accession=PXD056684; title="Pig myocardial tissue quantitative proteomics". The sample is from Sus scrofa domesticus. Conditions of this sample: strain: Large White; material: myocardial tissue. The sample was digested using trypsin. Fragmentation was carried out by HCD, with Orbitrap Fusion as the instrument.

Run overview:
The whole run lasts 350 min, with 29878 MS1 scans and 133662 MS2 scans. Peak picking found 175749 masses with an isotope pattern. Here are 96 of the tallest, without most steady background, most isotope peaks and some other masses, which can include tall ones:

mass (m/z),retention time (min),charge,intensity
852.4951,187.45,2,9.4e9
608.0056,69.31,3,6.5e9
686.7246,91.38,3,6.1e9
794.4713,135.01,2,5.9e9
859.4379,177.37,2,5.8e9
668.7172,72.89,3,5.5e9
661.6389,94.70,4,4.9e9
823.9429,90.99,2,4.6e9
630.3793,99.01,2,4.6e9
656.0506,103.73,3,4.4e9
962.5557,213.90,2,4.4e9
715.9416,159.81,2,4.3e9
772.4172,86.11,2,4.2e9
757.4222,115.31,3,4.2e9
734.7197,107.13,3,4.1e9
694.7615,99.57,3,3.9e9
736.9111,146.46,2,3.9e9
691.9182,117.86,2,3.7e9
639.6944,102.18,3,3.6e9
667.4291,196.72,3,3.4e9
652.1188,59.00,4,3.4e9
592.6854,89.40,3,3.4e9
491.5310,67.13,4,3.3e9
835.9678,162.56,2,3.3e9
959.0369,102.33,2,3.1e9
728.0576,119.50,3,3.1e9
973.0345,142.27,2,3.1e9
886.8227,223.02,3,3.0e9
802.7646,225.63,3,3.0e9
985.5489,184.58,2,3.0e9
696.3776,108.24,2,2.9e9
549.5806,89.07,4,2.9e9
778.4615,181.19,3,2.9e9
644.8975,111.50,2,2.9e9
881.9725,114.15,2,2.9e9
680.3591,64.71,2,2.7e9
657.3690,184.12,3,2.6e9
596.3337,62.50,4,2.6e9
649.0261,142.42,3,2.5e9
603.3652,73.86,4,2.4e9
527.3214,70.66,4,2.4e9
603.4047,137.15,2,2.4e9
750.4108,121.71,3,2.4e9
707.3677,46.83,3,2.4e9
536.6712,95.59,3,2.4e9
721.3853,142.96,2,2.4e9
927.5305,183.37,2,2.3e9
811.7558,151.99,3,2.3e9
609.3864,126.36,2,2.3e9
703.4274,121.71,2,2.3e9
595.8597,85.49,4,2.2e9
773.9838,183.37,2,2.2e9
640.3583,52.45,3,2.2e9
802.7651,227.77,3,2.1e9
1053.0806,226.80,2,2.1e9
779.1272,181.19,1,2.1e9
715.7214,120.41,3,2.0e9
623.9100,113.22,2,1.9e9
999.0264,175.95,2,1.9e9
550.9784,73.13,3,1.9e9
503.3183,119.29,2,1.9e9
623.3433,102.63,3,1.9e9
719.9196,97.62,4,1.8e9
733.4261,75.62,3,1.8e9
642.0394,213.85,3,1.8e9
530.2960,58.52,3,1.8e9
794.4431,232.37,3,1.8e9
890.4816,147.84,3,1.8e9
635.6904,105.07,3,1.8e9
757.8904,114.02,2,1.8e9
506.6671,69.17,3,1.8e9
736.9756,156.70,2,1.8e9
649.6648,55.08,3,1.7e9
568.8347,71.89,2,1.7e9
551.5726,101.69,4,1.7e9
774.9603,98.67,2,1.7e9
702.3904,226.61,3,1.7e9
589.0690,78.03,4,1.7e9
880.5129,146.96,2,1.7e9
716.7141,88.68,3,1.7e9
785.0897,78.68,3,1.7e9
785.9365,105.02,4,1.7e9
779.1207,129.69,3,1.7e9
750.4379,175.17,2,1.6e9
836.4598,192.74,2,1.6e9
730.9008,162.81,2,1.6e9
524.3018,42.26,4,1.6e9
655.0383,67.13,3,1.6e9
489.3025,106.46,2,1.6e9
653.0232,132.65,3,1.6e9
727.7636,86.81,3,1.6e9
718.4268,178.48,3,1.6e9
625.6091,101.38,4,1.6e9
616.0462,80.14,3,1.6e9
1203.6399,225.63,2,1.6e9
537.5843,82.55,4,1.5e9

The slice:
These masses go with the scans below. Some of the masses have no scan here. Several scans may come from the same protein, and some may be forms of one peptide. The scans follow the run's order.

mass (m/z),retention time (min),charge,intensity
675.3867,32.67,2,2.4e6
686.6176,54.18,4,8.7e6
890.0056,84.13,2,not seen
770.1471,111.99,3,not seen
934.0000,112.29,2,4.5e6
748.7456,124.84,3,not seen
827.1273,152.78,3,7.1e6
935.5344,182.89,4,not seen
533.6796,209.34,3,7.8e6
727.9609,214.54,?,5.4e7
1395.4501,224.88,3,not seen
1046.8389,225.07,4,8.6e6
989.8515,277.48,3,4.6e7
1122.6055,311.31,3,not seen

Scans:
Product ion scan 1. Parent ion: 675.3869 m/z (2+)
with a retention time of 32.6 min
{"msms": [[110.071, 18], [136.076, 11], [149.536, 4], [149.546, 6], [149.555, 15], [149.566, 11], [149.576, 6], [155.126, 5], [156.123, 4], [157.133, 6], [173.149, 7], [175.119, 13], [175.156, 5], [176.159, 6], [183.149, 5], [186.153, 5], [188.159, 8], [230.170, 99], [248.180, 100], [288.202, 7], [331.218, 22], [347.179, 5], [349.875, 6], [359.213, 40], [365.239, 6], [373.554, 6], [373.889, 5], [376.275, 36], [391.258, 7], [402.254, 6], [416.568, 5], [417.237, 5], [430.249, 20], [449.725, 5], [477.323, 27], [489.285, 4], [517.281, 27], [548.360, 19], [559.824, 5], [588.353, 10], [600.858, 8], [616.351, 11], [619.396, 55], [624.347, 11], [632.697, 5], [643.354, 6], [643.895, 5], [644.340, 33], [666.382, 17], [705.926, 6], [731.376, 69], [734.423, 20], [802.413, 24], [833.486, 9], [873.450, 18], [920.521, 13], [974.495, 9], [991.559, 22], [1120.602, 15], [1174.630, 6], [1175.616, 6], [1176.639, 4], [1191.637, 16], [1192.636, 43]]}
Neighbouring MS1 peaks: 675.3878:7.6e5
Leading candidate: [TMT6plex]-EASVDAATK[TMT6plex] (99%)
Source protein: Ankyrin 3 (A0A8D0NUY2)
Interpreted peaks: whole tag 230.170; a(1) 331.218; b(1) 359.213; y(1) 376.275; a(2) 402.254; b(2) 430.249; y(2) 477.323; a(3) 489.285; b(3) 517.281; y(3) 548.360; a(4) 588.353; b(4) 616.351; y(4) 619.396; precursor-H2O^2+ 666.382; b(5) 731.376; y(5) 734.423; b(6) 802.413; y(6) 833.486; b(7) 873.450; y(7) 920.521; b(8) 974.495; y(8) 991.559

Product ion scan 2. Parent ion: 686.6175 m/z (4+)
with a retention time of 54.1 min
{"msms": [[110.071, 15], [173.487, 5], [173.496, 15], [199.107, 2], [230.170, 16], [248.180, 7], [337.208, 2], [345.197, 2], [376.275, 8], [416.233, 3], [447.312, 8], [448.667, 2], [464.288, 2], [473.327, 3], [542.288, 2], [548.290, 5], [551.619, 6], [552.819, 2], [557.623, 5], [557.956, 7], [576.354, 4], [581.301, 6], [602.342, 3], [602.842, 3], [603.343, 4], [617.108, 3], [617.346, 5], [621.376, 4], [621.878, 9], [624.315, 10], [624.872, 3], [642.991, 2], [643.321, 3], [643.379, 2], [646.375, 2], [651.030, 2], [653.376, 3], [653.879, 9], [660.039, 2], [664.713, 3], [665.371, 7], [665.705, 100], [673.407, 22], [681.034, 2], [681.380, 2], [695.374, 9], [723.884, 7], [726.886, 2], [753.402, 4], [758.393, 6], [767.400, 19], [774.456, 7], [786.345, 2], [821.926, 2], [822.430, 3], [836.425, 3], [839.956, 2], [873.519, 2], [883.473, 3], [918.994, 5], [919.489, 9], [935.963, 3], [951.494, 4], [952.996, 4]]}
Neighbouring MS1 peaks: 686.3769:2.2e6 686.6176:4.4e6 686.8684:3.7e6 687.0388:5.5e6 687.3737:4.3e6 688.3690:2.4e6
Leading candidate: [TMT6plex]-GEPGK[TMT6plex]FEAN[Deamidated]GSHAEVTPEAK[TMT6plex] (95%)
Source protein: Ankyrin 3 (A0A8D0NUY2)
Interpreted peaks: H immonium 110.071; whole tag 230.170; y(4)^2+ 337.208; y(1) 376.275; b(2) 416.233; y(2) 447.312; b(5)^2+ 464.288; b(12)^3+ 557.623; b(12)^3+ iso1 557.956; y(3) 576.354; b(13)^3+ 581.301; b(7)^2+ 602.342; b(7)^2+ iso1 602.842; b(7)^2+ iso2 603.343; b(14)^3+ 624.315; y(4) 673.407; b(9)^2+ 695.374; b(10)^2+ 723.884; b(11)-H2O^2+ 758.393; b(11)^2+ 767.400; y(5) 774.456; y(6) 873.519; b(14)^2+ 935.963

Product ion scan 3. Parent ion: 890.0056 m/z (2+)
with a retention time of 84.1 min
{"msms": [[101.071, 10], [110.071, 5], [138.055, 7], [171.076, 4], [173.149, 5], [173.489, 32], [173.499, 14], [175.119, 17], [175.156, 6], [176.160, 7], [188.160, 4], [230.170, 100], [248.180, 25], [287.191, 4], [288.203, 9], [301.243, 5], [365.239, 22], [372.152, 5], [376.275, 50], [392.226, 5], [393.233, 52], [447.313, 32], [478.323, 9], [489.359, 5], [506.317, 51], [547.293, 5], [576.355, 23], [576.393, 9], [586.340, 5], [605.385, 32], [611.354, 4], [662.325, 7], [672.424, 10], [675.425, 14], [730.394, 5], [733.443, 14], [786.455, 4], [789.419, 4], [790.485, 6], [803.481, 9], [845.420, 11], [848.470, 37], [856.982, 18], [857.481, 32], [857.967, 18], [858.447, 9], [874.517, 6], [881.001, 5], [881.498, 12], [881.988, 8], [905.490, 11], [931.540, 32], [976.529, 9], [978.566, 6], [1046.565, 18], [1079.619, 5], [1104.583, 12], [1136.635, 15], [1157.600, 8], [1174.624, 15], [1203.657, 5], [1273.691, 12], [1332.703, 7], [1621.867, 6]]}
Leading candidate: [TMT6plex]-YLVQDGAQVEAK[TMT6plex] (99%)
Source protein: Ankyrin 3 (A0A8D0NUY2)
Interpreted peaks: Q immonium 101.071; whole tag 230.170; a(1) 365.239; int(QDGA) 372.152; y(1) 376.275; b(1) 393.233; y(2) 447.313; a(2) 478.323; b(2) 506.317; y(3) 576.355; b(3) 605.385; y(4) 675.425; b(4) 733.443; y(5)-NH3 786.455; y(5) 803.481; b(5) 848.470; y(6) 874.517; precursor-H2O^2+ 881.001; precursor-NH3^2+ 881.498; b(6) 905.490; y(7) 931.540; b(7) 976.529; y(8) 1046.565; b(8) 1104.583; y(9)-NH3 1157.600; y(9) 1174.624; b(9) 1203.657; y(10) 1273.691; b(10) 1332.703

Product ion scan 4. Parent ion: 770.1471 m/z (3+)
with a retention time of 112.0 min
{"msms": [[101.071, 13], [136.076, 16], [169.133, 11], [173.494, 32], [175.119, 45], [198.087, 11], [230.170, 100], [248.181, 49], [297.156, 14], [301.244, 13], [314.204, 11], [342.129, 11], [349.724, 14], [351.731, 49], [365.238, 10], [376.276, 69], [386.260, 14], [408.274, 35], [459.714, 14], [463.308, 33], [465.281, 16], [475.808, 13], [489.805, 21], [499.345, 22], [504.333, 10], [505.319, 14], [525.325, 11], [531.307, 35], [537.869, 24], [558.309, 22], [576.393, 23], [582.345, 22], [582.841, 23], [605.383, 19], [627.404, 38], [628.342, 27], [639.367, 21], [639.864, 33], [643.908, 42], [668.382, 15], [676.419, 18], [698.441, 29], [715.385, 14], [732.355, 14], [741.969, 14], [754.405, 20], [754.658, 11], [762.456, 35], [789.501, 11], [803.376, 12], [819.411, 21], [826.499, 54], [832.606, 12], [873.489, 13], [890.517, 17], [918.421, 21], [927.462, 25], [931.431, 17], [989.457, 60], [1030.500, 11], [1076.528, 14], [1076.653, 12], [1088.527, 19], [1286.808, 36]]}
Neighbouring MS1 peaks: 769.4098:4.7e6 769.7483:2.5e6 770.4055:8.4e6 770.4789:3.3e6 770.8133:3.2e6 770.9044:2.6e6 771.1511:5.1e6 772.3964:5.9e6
Leading candidate: [TMT6plex]-VGLQAQPVPDEIVK[TMT6plex]K[TMT6plex] (99%)
Source protein: Ankyrin 3 (A0A8D0NUY2)
Interpreted peaks: Q immonium 101.071; whole tag 230.170; int(AQP) 297.156; a(1) 301.244; int(PDE) 342.129; y(1) 376.276; b(2) 386.260; b(3) 499.345; y(5)^2+ 537.869; b(4) 627.404; y(7)^2+ 643.908; b(5) 698.441; y(9)^2+ 741.969; b(6) 826.499; y(3) 832.606; y(7) 1286.808

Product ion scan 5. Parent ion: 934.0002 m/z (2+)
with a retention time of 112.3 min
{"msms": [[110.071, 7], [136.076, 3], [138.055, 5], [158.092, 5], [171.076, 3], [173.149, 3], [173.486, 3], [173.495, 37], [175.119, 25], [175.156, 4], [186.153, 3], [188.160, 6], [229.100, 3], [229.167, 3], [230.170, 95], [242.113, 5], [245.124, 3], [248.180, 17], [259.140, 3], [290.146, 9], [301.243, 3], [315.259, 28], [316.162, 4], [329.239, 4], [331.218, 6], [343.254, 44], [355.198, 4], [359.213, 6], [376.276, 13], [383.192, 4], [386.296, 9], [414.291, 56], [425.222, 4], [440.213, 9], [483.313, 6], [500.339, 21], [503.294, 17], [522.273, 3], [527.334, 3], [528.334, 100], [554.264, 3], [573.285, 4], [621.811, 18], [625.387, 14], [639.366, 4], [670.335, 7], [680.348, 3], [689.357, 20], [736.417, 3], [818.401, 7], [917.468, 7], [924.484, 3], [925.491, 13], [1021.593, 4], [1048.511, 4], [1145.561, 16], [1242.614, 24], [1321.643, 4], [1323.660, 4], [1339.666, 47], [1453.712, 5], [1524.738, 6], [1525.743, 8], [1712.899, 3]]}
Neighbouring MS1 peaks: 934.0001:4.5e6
Leading candidate: [TMT6plex]-LANPPPMVEGEGLASR (99%)
Source protein: Ankyrin 3 (A0A8D0NUY2)
Interpreted peaks: y(1)-NH3 158.092; y(1) 175.119; int(PM) 229.100; whole tag 230.170; y(2)-NH3 245.124; a(1) 315.259; y(3)-NH3 316.162; b(1) 343.254; a(2) 386.296; b(2) 414.291; int(PPMV) 425.222; a(3) 500.339; y(5) 503.294; int(PPPMV) 522.273; b(3) 528.334; int(PPMVE) 554.264; y(11)^2+ 573.285; y(12)^2+ 621.811; b(4) 625.387; y(13)^2+ 670.335; y(7) 689.357; y(8) 818.401; y(9) 917.468; precursor-NH3^2+ 925.491; y(10) 1048.511; y(11) 1145.561; y(12) 1242.614; y(13) 1339.666; y(14) 1453.712; y(15) 1524.738; y(15) iso1 1525.743

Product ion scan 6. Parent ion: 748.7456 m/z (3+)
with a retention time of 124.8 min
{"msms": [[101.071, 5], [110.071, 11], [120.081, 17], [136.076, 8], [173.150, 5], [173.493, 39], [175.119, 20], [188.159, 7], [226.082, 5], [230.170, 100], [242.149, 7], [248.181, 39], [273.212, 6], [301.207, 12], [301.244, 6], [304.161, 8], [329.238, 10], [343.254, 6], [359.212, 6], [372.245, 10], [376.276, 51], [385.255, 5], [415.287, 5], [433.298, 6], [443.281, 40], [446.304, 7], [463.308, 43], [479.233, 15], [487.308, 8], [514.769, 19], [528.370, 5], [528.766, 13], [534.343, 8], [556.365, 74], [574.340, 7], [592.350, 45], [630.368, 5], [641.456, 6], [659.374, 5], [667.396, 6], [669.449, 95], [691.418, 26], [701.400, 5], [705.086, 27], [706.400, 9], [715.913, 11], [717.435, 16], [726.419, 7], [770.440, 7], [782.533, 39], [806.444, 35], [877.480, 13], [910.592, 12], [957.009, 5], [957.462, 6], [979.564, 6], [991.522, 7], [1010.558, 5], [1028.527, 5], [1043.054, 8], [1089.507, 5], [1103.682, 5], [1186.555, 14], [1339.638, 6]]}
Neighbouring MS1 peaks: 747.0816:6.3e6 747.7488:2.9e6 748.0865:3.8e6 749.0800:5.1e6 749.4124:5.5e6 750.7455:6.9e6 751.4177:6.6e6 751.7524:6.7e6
Leading candidate: [TMT6plex]-AAALLLQNDNNADVESK[TMT6plex] (99%)
Source protein: Ankyrin 3 (A0A8D0NUY2)
Interpreted peaks: Q immonium 101.071; whole tag 230.170; int(LQ) 242.149; a(1) 273.212; b(1) 301.207; b(2) 372.245; y(1) 376.276; a(3) 415.287; b(3) 443.281; y(2) 463.308; a(4) 528.370; b(4) 556.365; y(3)-H2O 574.340; y(3) 592.350; a(5) 641.456; b(5) 669.449; y(4) 691.418; b(6) 782.533; y(5) 806.444; y(6) 877.480; b(7) 910.592; y(7) 991.522

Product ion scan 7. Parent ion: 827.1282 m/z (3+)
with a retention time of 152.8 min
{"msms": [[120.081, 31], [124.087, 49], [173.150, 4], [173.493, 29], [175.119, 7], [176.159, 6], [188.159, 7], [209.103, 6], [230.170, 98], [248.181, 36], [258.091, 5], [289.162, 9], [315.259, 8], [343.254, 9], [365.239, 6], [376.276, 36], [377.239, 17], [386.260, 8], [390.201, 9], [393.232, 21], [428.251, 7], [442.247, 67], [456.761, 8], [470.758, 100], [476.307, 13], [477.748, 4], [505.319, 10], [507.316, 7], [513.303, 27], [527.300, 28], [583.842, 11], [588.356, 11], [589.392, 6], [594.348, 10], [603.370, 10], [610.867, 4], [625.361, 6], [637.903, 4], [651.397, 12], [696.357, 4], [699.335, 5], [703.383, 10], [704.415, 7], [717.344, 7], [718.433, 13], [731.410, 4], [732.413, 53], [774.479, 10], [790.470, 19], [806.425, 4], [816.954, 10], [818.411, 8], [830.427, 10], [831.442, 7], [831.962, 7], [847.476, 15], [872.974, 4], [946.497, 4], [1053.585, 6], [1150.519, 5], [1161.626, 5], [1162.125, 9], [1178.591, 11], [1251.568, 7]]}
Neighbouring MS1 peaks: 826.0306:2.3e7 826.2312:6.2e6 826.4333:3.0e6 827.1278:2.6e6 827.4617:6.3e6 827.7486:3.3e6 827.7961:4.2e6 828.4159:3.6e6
Leading candidate: [TMT6plex]-FVIEEPK[TMT6plex]PC[Carbamidomethyl]MPVSMK[TMT6plex] (99%)
Source protein: Ankyrin 3 (A0A8D0NUY2)
Interpreted peaks: F immonium 120.081; whole tag 230.170; y(3)-NH3^2+ 289.162; y(1) 376.276; b(1) 377.239; b(2) 476.307; y(2) 507.316; b(3) 589.392; y(3) 594.348; b(7)^2+ 651.397; b(4) 718.433; y(5) 790.470; y(10)^2+ 816.954; b(5) 847.476; y(8) 1178.591

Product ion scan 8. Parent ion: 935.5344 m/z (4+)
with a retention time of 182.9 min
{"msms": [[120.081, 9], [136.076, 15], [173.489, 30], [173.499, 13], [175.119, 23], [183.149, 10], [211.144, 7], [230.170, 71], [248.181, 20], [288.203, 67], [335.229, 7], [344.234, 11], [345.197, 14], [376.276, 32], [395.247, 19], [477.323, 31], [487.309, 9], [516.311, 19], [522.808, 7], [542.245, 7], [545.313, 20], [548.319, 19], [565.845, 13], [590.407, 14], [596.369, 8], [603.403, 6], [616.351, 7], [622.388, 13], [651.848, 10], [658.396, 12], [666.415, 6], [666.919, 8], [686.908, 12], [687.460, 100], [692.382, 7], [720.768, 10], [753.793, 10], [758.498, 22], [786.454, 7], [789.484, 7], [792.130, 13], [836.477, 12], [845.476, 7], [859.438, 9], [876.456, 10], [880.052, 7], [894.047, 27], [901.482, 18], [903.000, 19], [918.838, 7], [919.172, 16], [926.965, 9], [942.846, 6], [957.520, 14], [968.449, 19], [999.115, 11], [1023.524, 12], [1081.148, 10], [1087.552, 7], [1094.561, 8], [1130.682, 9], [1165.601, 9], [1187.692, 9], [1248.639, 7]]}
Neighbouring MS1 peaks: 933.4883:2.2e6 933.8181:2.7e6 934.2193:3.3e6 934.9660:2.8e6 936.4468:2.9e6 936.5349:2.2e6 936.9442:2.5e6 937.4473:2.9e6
Leading candidate: [TMT6plex]-SK[TMT6plex]DIEVLEGK[TMT6plex]PIYVDC[Carbamidomethyl]YGNLAPLTK[TMT6plex] (99%)
Source protein: Ankyrin 3 (A0A8D0NUY2)
Interpreted peaks: Y immonium 136.076; int(PI-CO) 183.149; int(PI) 211.144; whole tag 230.170; y(4)-H2O^2+ 335.229; y(4)^2+ 344.234; y(1) 376.276; b(3)^2+ 395.247; y(2) 477.323; b(5)^2+ 516.311; b(6)^2+ 565.845; y(3) 590.407; b(10)^3+ 596.369; b(7)^2+ 622.388; b(12)^3+ 666.415; b(8)^2+ 686.908; y(4) 687.460; b(13)^3+ 720.768; b(14)^3+ 753.793; y(5) 758.498; b(3) 789.484; b(15)^3+ 792.130; b(16)^3+ 845.476; b(10)^2+ 894.047; b(18)^3+ 918.838; b(18)^3+ iso1 919.172; b(12)^2+ 999.115; b(6) 1130.682; b(15)^2+ 1187.692

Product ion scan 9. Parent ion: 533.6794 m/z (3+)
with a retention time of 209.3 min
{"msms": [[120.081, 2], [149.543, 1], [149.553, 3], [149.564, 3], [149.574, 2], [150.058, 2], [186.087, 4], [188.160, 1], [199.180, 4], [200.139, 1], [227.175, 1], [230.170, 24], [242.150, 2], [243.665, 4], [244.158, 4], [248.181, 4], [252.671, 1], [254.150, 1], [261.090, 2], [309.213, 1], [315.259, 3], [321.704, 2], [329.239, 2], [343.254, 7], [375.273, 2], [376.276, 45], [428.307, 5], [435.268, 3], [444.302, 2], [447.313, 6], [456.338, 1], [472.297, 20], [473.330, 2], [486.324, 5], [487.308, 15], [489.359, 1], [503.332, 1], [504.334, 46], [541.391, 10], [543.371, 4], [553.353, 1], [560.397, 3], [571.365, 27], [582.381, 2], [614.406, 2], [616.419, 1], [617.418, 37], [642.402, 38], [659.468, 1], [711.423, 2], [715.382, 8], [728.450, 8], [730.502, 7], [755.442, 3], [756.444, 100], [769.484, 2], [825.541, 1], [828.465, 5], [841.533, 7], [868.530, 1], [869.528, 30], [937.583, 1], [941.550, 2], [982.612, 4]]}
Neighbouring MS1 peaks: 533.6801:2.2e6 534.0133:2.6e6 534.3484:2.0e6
Leading candidate: [TMT6plex]-LEVANLLLQK[TMT6plex] (99%)
Source protein: Ankyrin 3 (A0A8D0NUY2)
Interpreted peaks: int(AN) 186.087; int(LL-CO) 199.180; int(LL) 227.175; whole tag 230.170; int(LQ) 242.150; y(2)-NH3^2+ 244.158; y(2)^2+ 252.671; y(3)^2+ 309.213; a(1) 315.259; b(1) 343.254; y(1) 376.276; a(2) 444.302; b(2) 472.297; y(2)-H2O 486.324; y(2)-NH3 487.308; y(2) 504.334; a(3) 543.371; b(3)-H2O 553.353; b(3) 571.365; a(4) 614.406; y(3) 617.418; b(4) 642.402; a(5) 728.450; y(4) 730.502; b(5) 756.444; a(6) 841.533; b(6) 869.528; b(7) 982.612

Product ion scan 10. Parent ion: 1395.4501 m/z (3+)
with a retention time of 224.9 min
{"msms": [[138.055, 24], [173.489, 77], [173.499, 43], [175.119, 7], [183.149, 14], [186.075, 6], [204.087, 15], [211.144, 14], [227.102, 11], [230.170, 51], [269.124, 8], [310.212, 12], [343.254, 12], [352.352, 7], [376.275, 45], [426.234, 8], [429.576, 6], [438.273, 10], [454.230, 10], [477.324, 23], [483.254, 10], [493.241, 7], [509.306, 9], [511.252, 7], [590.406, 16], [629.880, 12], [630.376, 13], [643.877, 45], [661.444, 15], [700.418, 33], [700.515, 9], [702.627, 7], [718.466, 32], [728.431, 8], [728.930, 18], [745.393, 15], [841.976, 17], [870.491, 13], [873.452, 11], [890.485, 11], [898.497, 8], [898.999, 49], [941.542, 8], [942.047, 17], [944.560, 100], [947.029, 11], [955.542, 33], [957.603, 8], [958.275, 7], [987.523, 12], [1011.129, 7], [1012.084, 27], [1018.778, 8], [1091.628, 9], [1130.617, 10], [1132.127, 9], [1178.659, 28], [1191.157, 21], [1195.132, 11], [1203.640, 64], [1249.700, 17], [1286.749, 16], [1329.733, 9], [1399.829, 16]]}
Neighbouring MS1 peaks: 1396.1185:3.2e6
Leading candidate: [TMT6plex]-IK[TMT6plex]QESNQIGPEGGILSSTTVPLVQASFPEGALTK[TMT6plex] (99%)
Source protein: Ankyrin 3 (A0A8D0NUY2)
Interpreted peaks: int(PL-CO) 183.149; int(PL) 211.144; int(PE) 227.102; whole tag 230.170; int(VPL) 310.212; b(1) 343.254; y(1) 376.275; int(PLVQ) 438.273; int(PEGGI) 454.230; y(2) 477.324; int(PLVQA) 509.306; y(3) 590.406; b(7)^2+ 643.877; y(4) 661.444; b(8)^2+ 700.418; b(2) 700.515; y(5) 718.466; b(9)^2+ 728.930; b(11)^2+ 841.976; b(12)^2+ 870.491; b(13)-NH3^2+ 890.485; b(13)^2+ 898.999; y(7) 944.560; b(14)-NH3^2+ 947.029; b(14)^2+ 955.542; b(4) 957.603; b(15)^2+ 1012.084; y(8) 1091.628; y(9) 1178.659; b(19)-H2O^2+ 1191.157; y(10) 1249.700; b(7) 1286.749; b(8) 1399.829

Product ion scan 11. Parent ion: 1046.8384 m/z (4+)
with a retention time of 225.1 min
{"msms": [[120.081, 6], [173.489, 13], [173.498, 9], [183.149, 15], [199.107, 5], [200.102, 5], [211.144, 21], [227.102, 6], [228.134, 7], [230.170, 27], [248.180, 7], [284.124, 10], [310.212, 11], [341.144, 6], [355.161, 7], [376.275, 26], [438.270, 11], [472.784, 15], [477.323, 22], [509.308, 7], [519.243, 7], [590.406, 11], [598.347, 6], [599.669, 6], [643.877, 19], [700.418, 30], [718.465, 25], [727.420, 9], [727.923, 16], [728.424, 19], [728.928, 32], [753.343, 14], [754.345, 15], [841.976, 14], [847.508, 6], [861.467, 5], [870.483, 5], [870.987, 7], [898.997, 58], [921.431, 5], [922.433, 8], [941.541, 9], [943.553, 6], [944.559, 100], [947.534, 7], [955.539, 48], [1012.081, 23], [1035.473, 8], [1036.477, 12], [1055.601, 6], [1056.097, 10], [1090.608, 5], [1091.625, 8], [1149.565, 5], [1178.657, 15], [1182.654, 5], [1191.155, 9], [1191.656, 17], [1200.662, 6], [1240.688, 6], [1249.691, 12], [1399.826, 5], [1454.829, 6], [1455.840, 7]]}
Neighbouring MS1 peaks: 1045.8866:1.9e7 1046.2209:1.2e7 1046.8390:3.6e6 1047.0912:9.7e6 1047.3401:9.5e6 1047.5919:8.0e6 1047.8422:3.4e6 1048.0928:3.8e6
Same neutral mass as scan 10, at another charge and at about the same time. Recurring here: that scan's y(1), y(2), y(3), y(5), y(7), y(8), y(9) and y(10).
Leading candidate: [TMT6plex]-IK[TMT6plex]QESNQIGPEGGILSSTTVPLVQASFPEGALTK[TMT6plex] (99%)
Source protein: Ankyrin 3 (A0A8D0NUY2)
Interpreted peaks: F immonium 120.081; int(PL-CO) 183.149; int(PE-CO) 199.107; int(QA) 200.102; int(PL) 211.144; int(PE) 227.102; int(VQ) 228.134; whole tag 230.170; int(GPE) 284.124; int(VPL) 310.212; int(GPEG) 341.144; int(PEGA) 355.161; y(1) 376.275; int(PLVQ) 438.270; y(7)^2+ 472.784; y(2) 477.323; int(PLVQA) 509.308; y(3) 590.406; b(7)^2+ 643.877; b(8)^2+ 700.418; y(5) 718.465; b(9)^2+ 728.928; b(11)^2+ 841.976; y(6) 847.508; b(12)^2+ 870.483; b(12)^2+ iso1 870.987; b(13)^2+ 898.997; y(7) 944.559; b(14)^2+ 955.539; b(15)^2+ 1012.081; b(16)^2+ 1055.601; b(16)^2+ iso1 1056.097; b(17)-NH3^2+ 1090.608; y(8) 1091.625; y(9) 1178.657; b(19)-H2O^2+ 1191.155; b(19)-NH3^2+ 1191.656; b(20)-H2O^2+ 1240.688; y(10) 1249.691; b(8) 1399.826

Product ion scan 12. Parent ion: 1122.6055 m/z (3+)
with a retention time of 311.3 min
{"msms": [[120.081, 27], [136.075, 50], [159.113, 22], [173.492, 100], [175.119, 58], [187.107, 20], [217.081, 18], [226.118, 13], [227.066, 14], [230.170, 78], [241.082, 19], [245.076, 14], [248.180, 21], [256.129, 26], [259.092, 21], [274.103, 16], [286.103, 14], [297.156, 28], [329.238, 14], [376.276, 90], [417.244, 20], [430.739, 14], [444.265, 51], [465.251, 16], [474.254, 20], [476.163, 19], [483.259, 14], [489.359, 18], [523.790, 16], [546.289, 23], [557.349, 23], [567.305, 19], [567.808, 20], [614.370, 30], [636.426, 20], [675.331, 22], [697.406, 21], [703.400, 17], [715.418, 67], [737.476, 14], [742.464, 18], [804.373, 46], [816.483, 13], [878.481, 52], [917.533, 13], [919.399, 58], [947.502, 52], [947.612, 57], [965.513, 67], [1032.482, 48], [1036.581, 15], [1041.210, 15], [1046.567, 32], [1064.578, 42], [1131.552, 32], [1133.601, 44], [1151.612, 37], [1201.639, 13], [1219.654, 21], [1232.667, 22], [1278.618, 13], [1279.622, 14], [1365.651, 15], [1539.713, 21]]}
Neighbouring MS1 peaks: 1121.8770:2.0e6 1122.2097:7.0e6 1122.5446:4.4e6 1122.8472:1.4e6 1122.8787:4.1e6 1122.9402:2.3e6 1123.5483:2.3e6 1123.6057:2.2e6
Leading candidate: [TMT6plex]-LLC[Carbamidomethyl]SITGGTSPAQWEDITGTTPLTFIK[TMT6plex] (90%)
Source protein: Ankyrin 3 (A0A8D0NUY2)
Interpreted peaks: F immonium 120.081; whole tag 230.170; y(1) 376.276; y(2) 489.359; y(3) 636.426; b(4) 703.400; y(4) 737.476; b(5) 816.483; b(6) 917.533; y(6) 947.612; b(10)-H2O 1201.639; b(10) 1219.654
Further peaks fit a co-eluting peptide: [TMT6plex]-VDLGTYSVSVSDTDGVSSSFVLDEEELER/3 at m/z 1121.88, with y(1) 175.119; y(3) 417.244; b(2) 444.265; y(4) 546.289; b(3) 557.349; b(4) 614.370; y(5) 675.331; b(5) 715.418; y(6) 804.373; b(6) 878.481; y(7) 919.399; b(7) 965.513; y(8) 1032.482; b(8) 1064.578; y(9) 1131.552; b(9) 1151.612; y(10) 1278.618; y(11) 1365.651; y(13) 1539.713

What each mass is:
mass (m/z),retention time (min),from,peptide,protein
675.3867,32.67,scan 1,[TMT6plex]-EASVDAATK[TMT6plex],Ankyrin 3 (A0A8D0NUY2)
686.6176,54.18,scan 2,[TMT6plex]-GEPGK[TMT6plex]FEAN[Deamidated]GSHAEVTPEAK[TMT6plex],Ankyrin 3 (A0A8D0NUY2)
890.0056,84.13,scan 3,[TMT6plex]-YLVQDGAQVEAK[TMT6plex],Ankyrin 3 (A0A8D0NUY2)
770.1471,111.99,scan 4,[TMT6plex]-VGLQAQPVPDEIVK[TMT6plex]K[TMT6plex],Ankyrin 3 (A0A8D0NUY2)
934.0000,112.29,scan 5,[TMT6plex]-LANPPPMVEGEGLASR,Ankyrin 3 (A0A8D0NUY2)
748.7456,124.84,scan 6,[TMT6plex]-AAALLLQNDNNADVESK[TMT6plex],Ankyrin 3 (A0A8D0NUY2)
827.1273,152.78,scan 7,[TMT6plex]-FVIEEPK[TMT6plex]PC[Carbamidomethyl]MPVSMK[TMT6plex],Ankyrin 3 (A0A8D0NUY2)
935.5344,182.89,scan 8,[TMT6plex]-SK[TMT6plex]DIEVLEGK[TMT6plex]PIYVDC[Carbamidomethyl]YGNLAPLTK[TMT6plex],Ankyrin 3 (A0A8D0NUY2)
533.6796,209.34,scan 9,[TMT6plex]-LEVANLLLQK[TMT6plex],Ankyrin 3 (A0A8D0NUY2)
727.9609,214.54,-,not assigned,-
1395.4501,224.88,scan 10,[TMT6plex]-IK[TMT6plex]QESNQIGPEGGILSSTTVPLVQASFPEGALTK[TMT6plex],Ankyrin 3 (A0A8D0NUY2)
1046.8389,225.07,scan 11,[TMT6plex]-IK[TMT6plex]QESNQIGPEGGILSSTTVPLVQASFPEGALTK[TMT6plex],Ankyrin 3 (A0A8D0NUY2)
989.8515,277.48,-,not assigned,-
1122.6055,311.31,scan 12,[TMT6plex]-LLC[Carbamidomethyl]SITGGTSPAQWEDITGTTPLTFIK[TMT6plex],Ankyrin 3 (A0A8D0NUY2)

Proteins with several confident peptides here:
- Scans 1, 2, 3, 4, 5, 6, 7, 8, 9, 10, 11 and 12: 11 peptides of Ankyrin 3 (A0A8D0NUY2). These scans cover residues 97-105, 217-233, 484-495, 578-587, 1029-1044, 1139-1172, 1176-1190, 1243-1269, 1353-1377, 4346-4365 and 4416-4430 of its 4480 residues.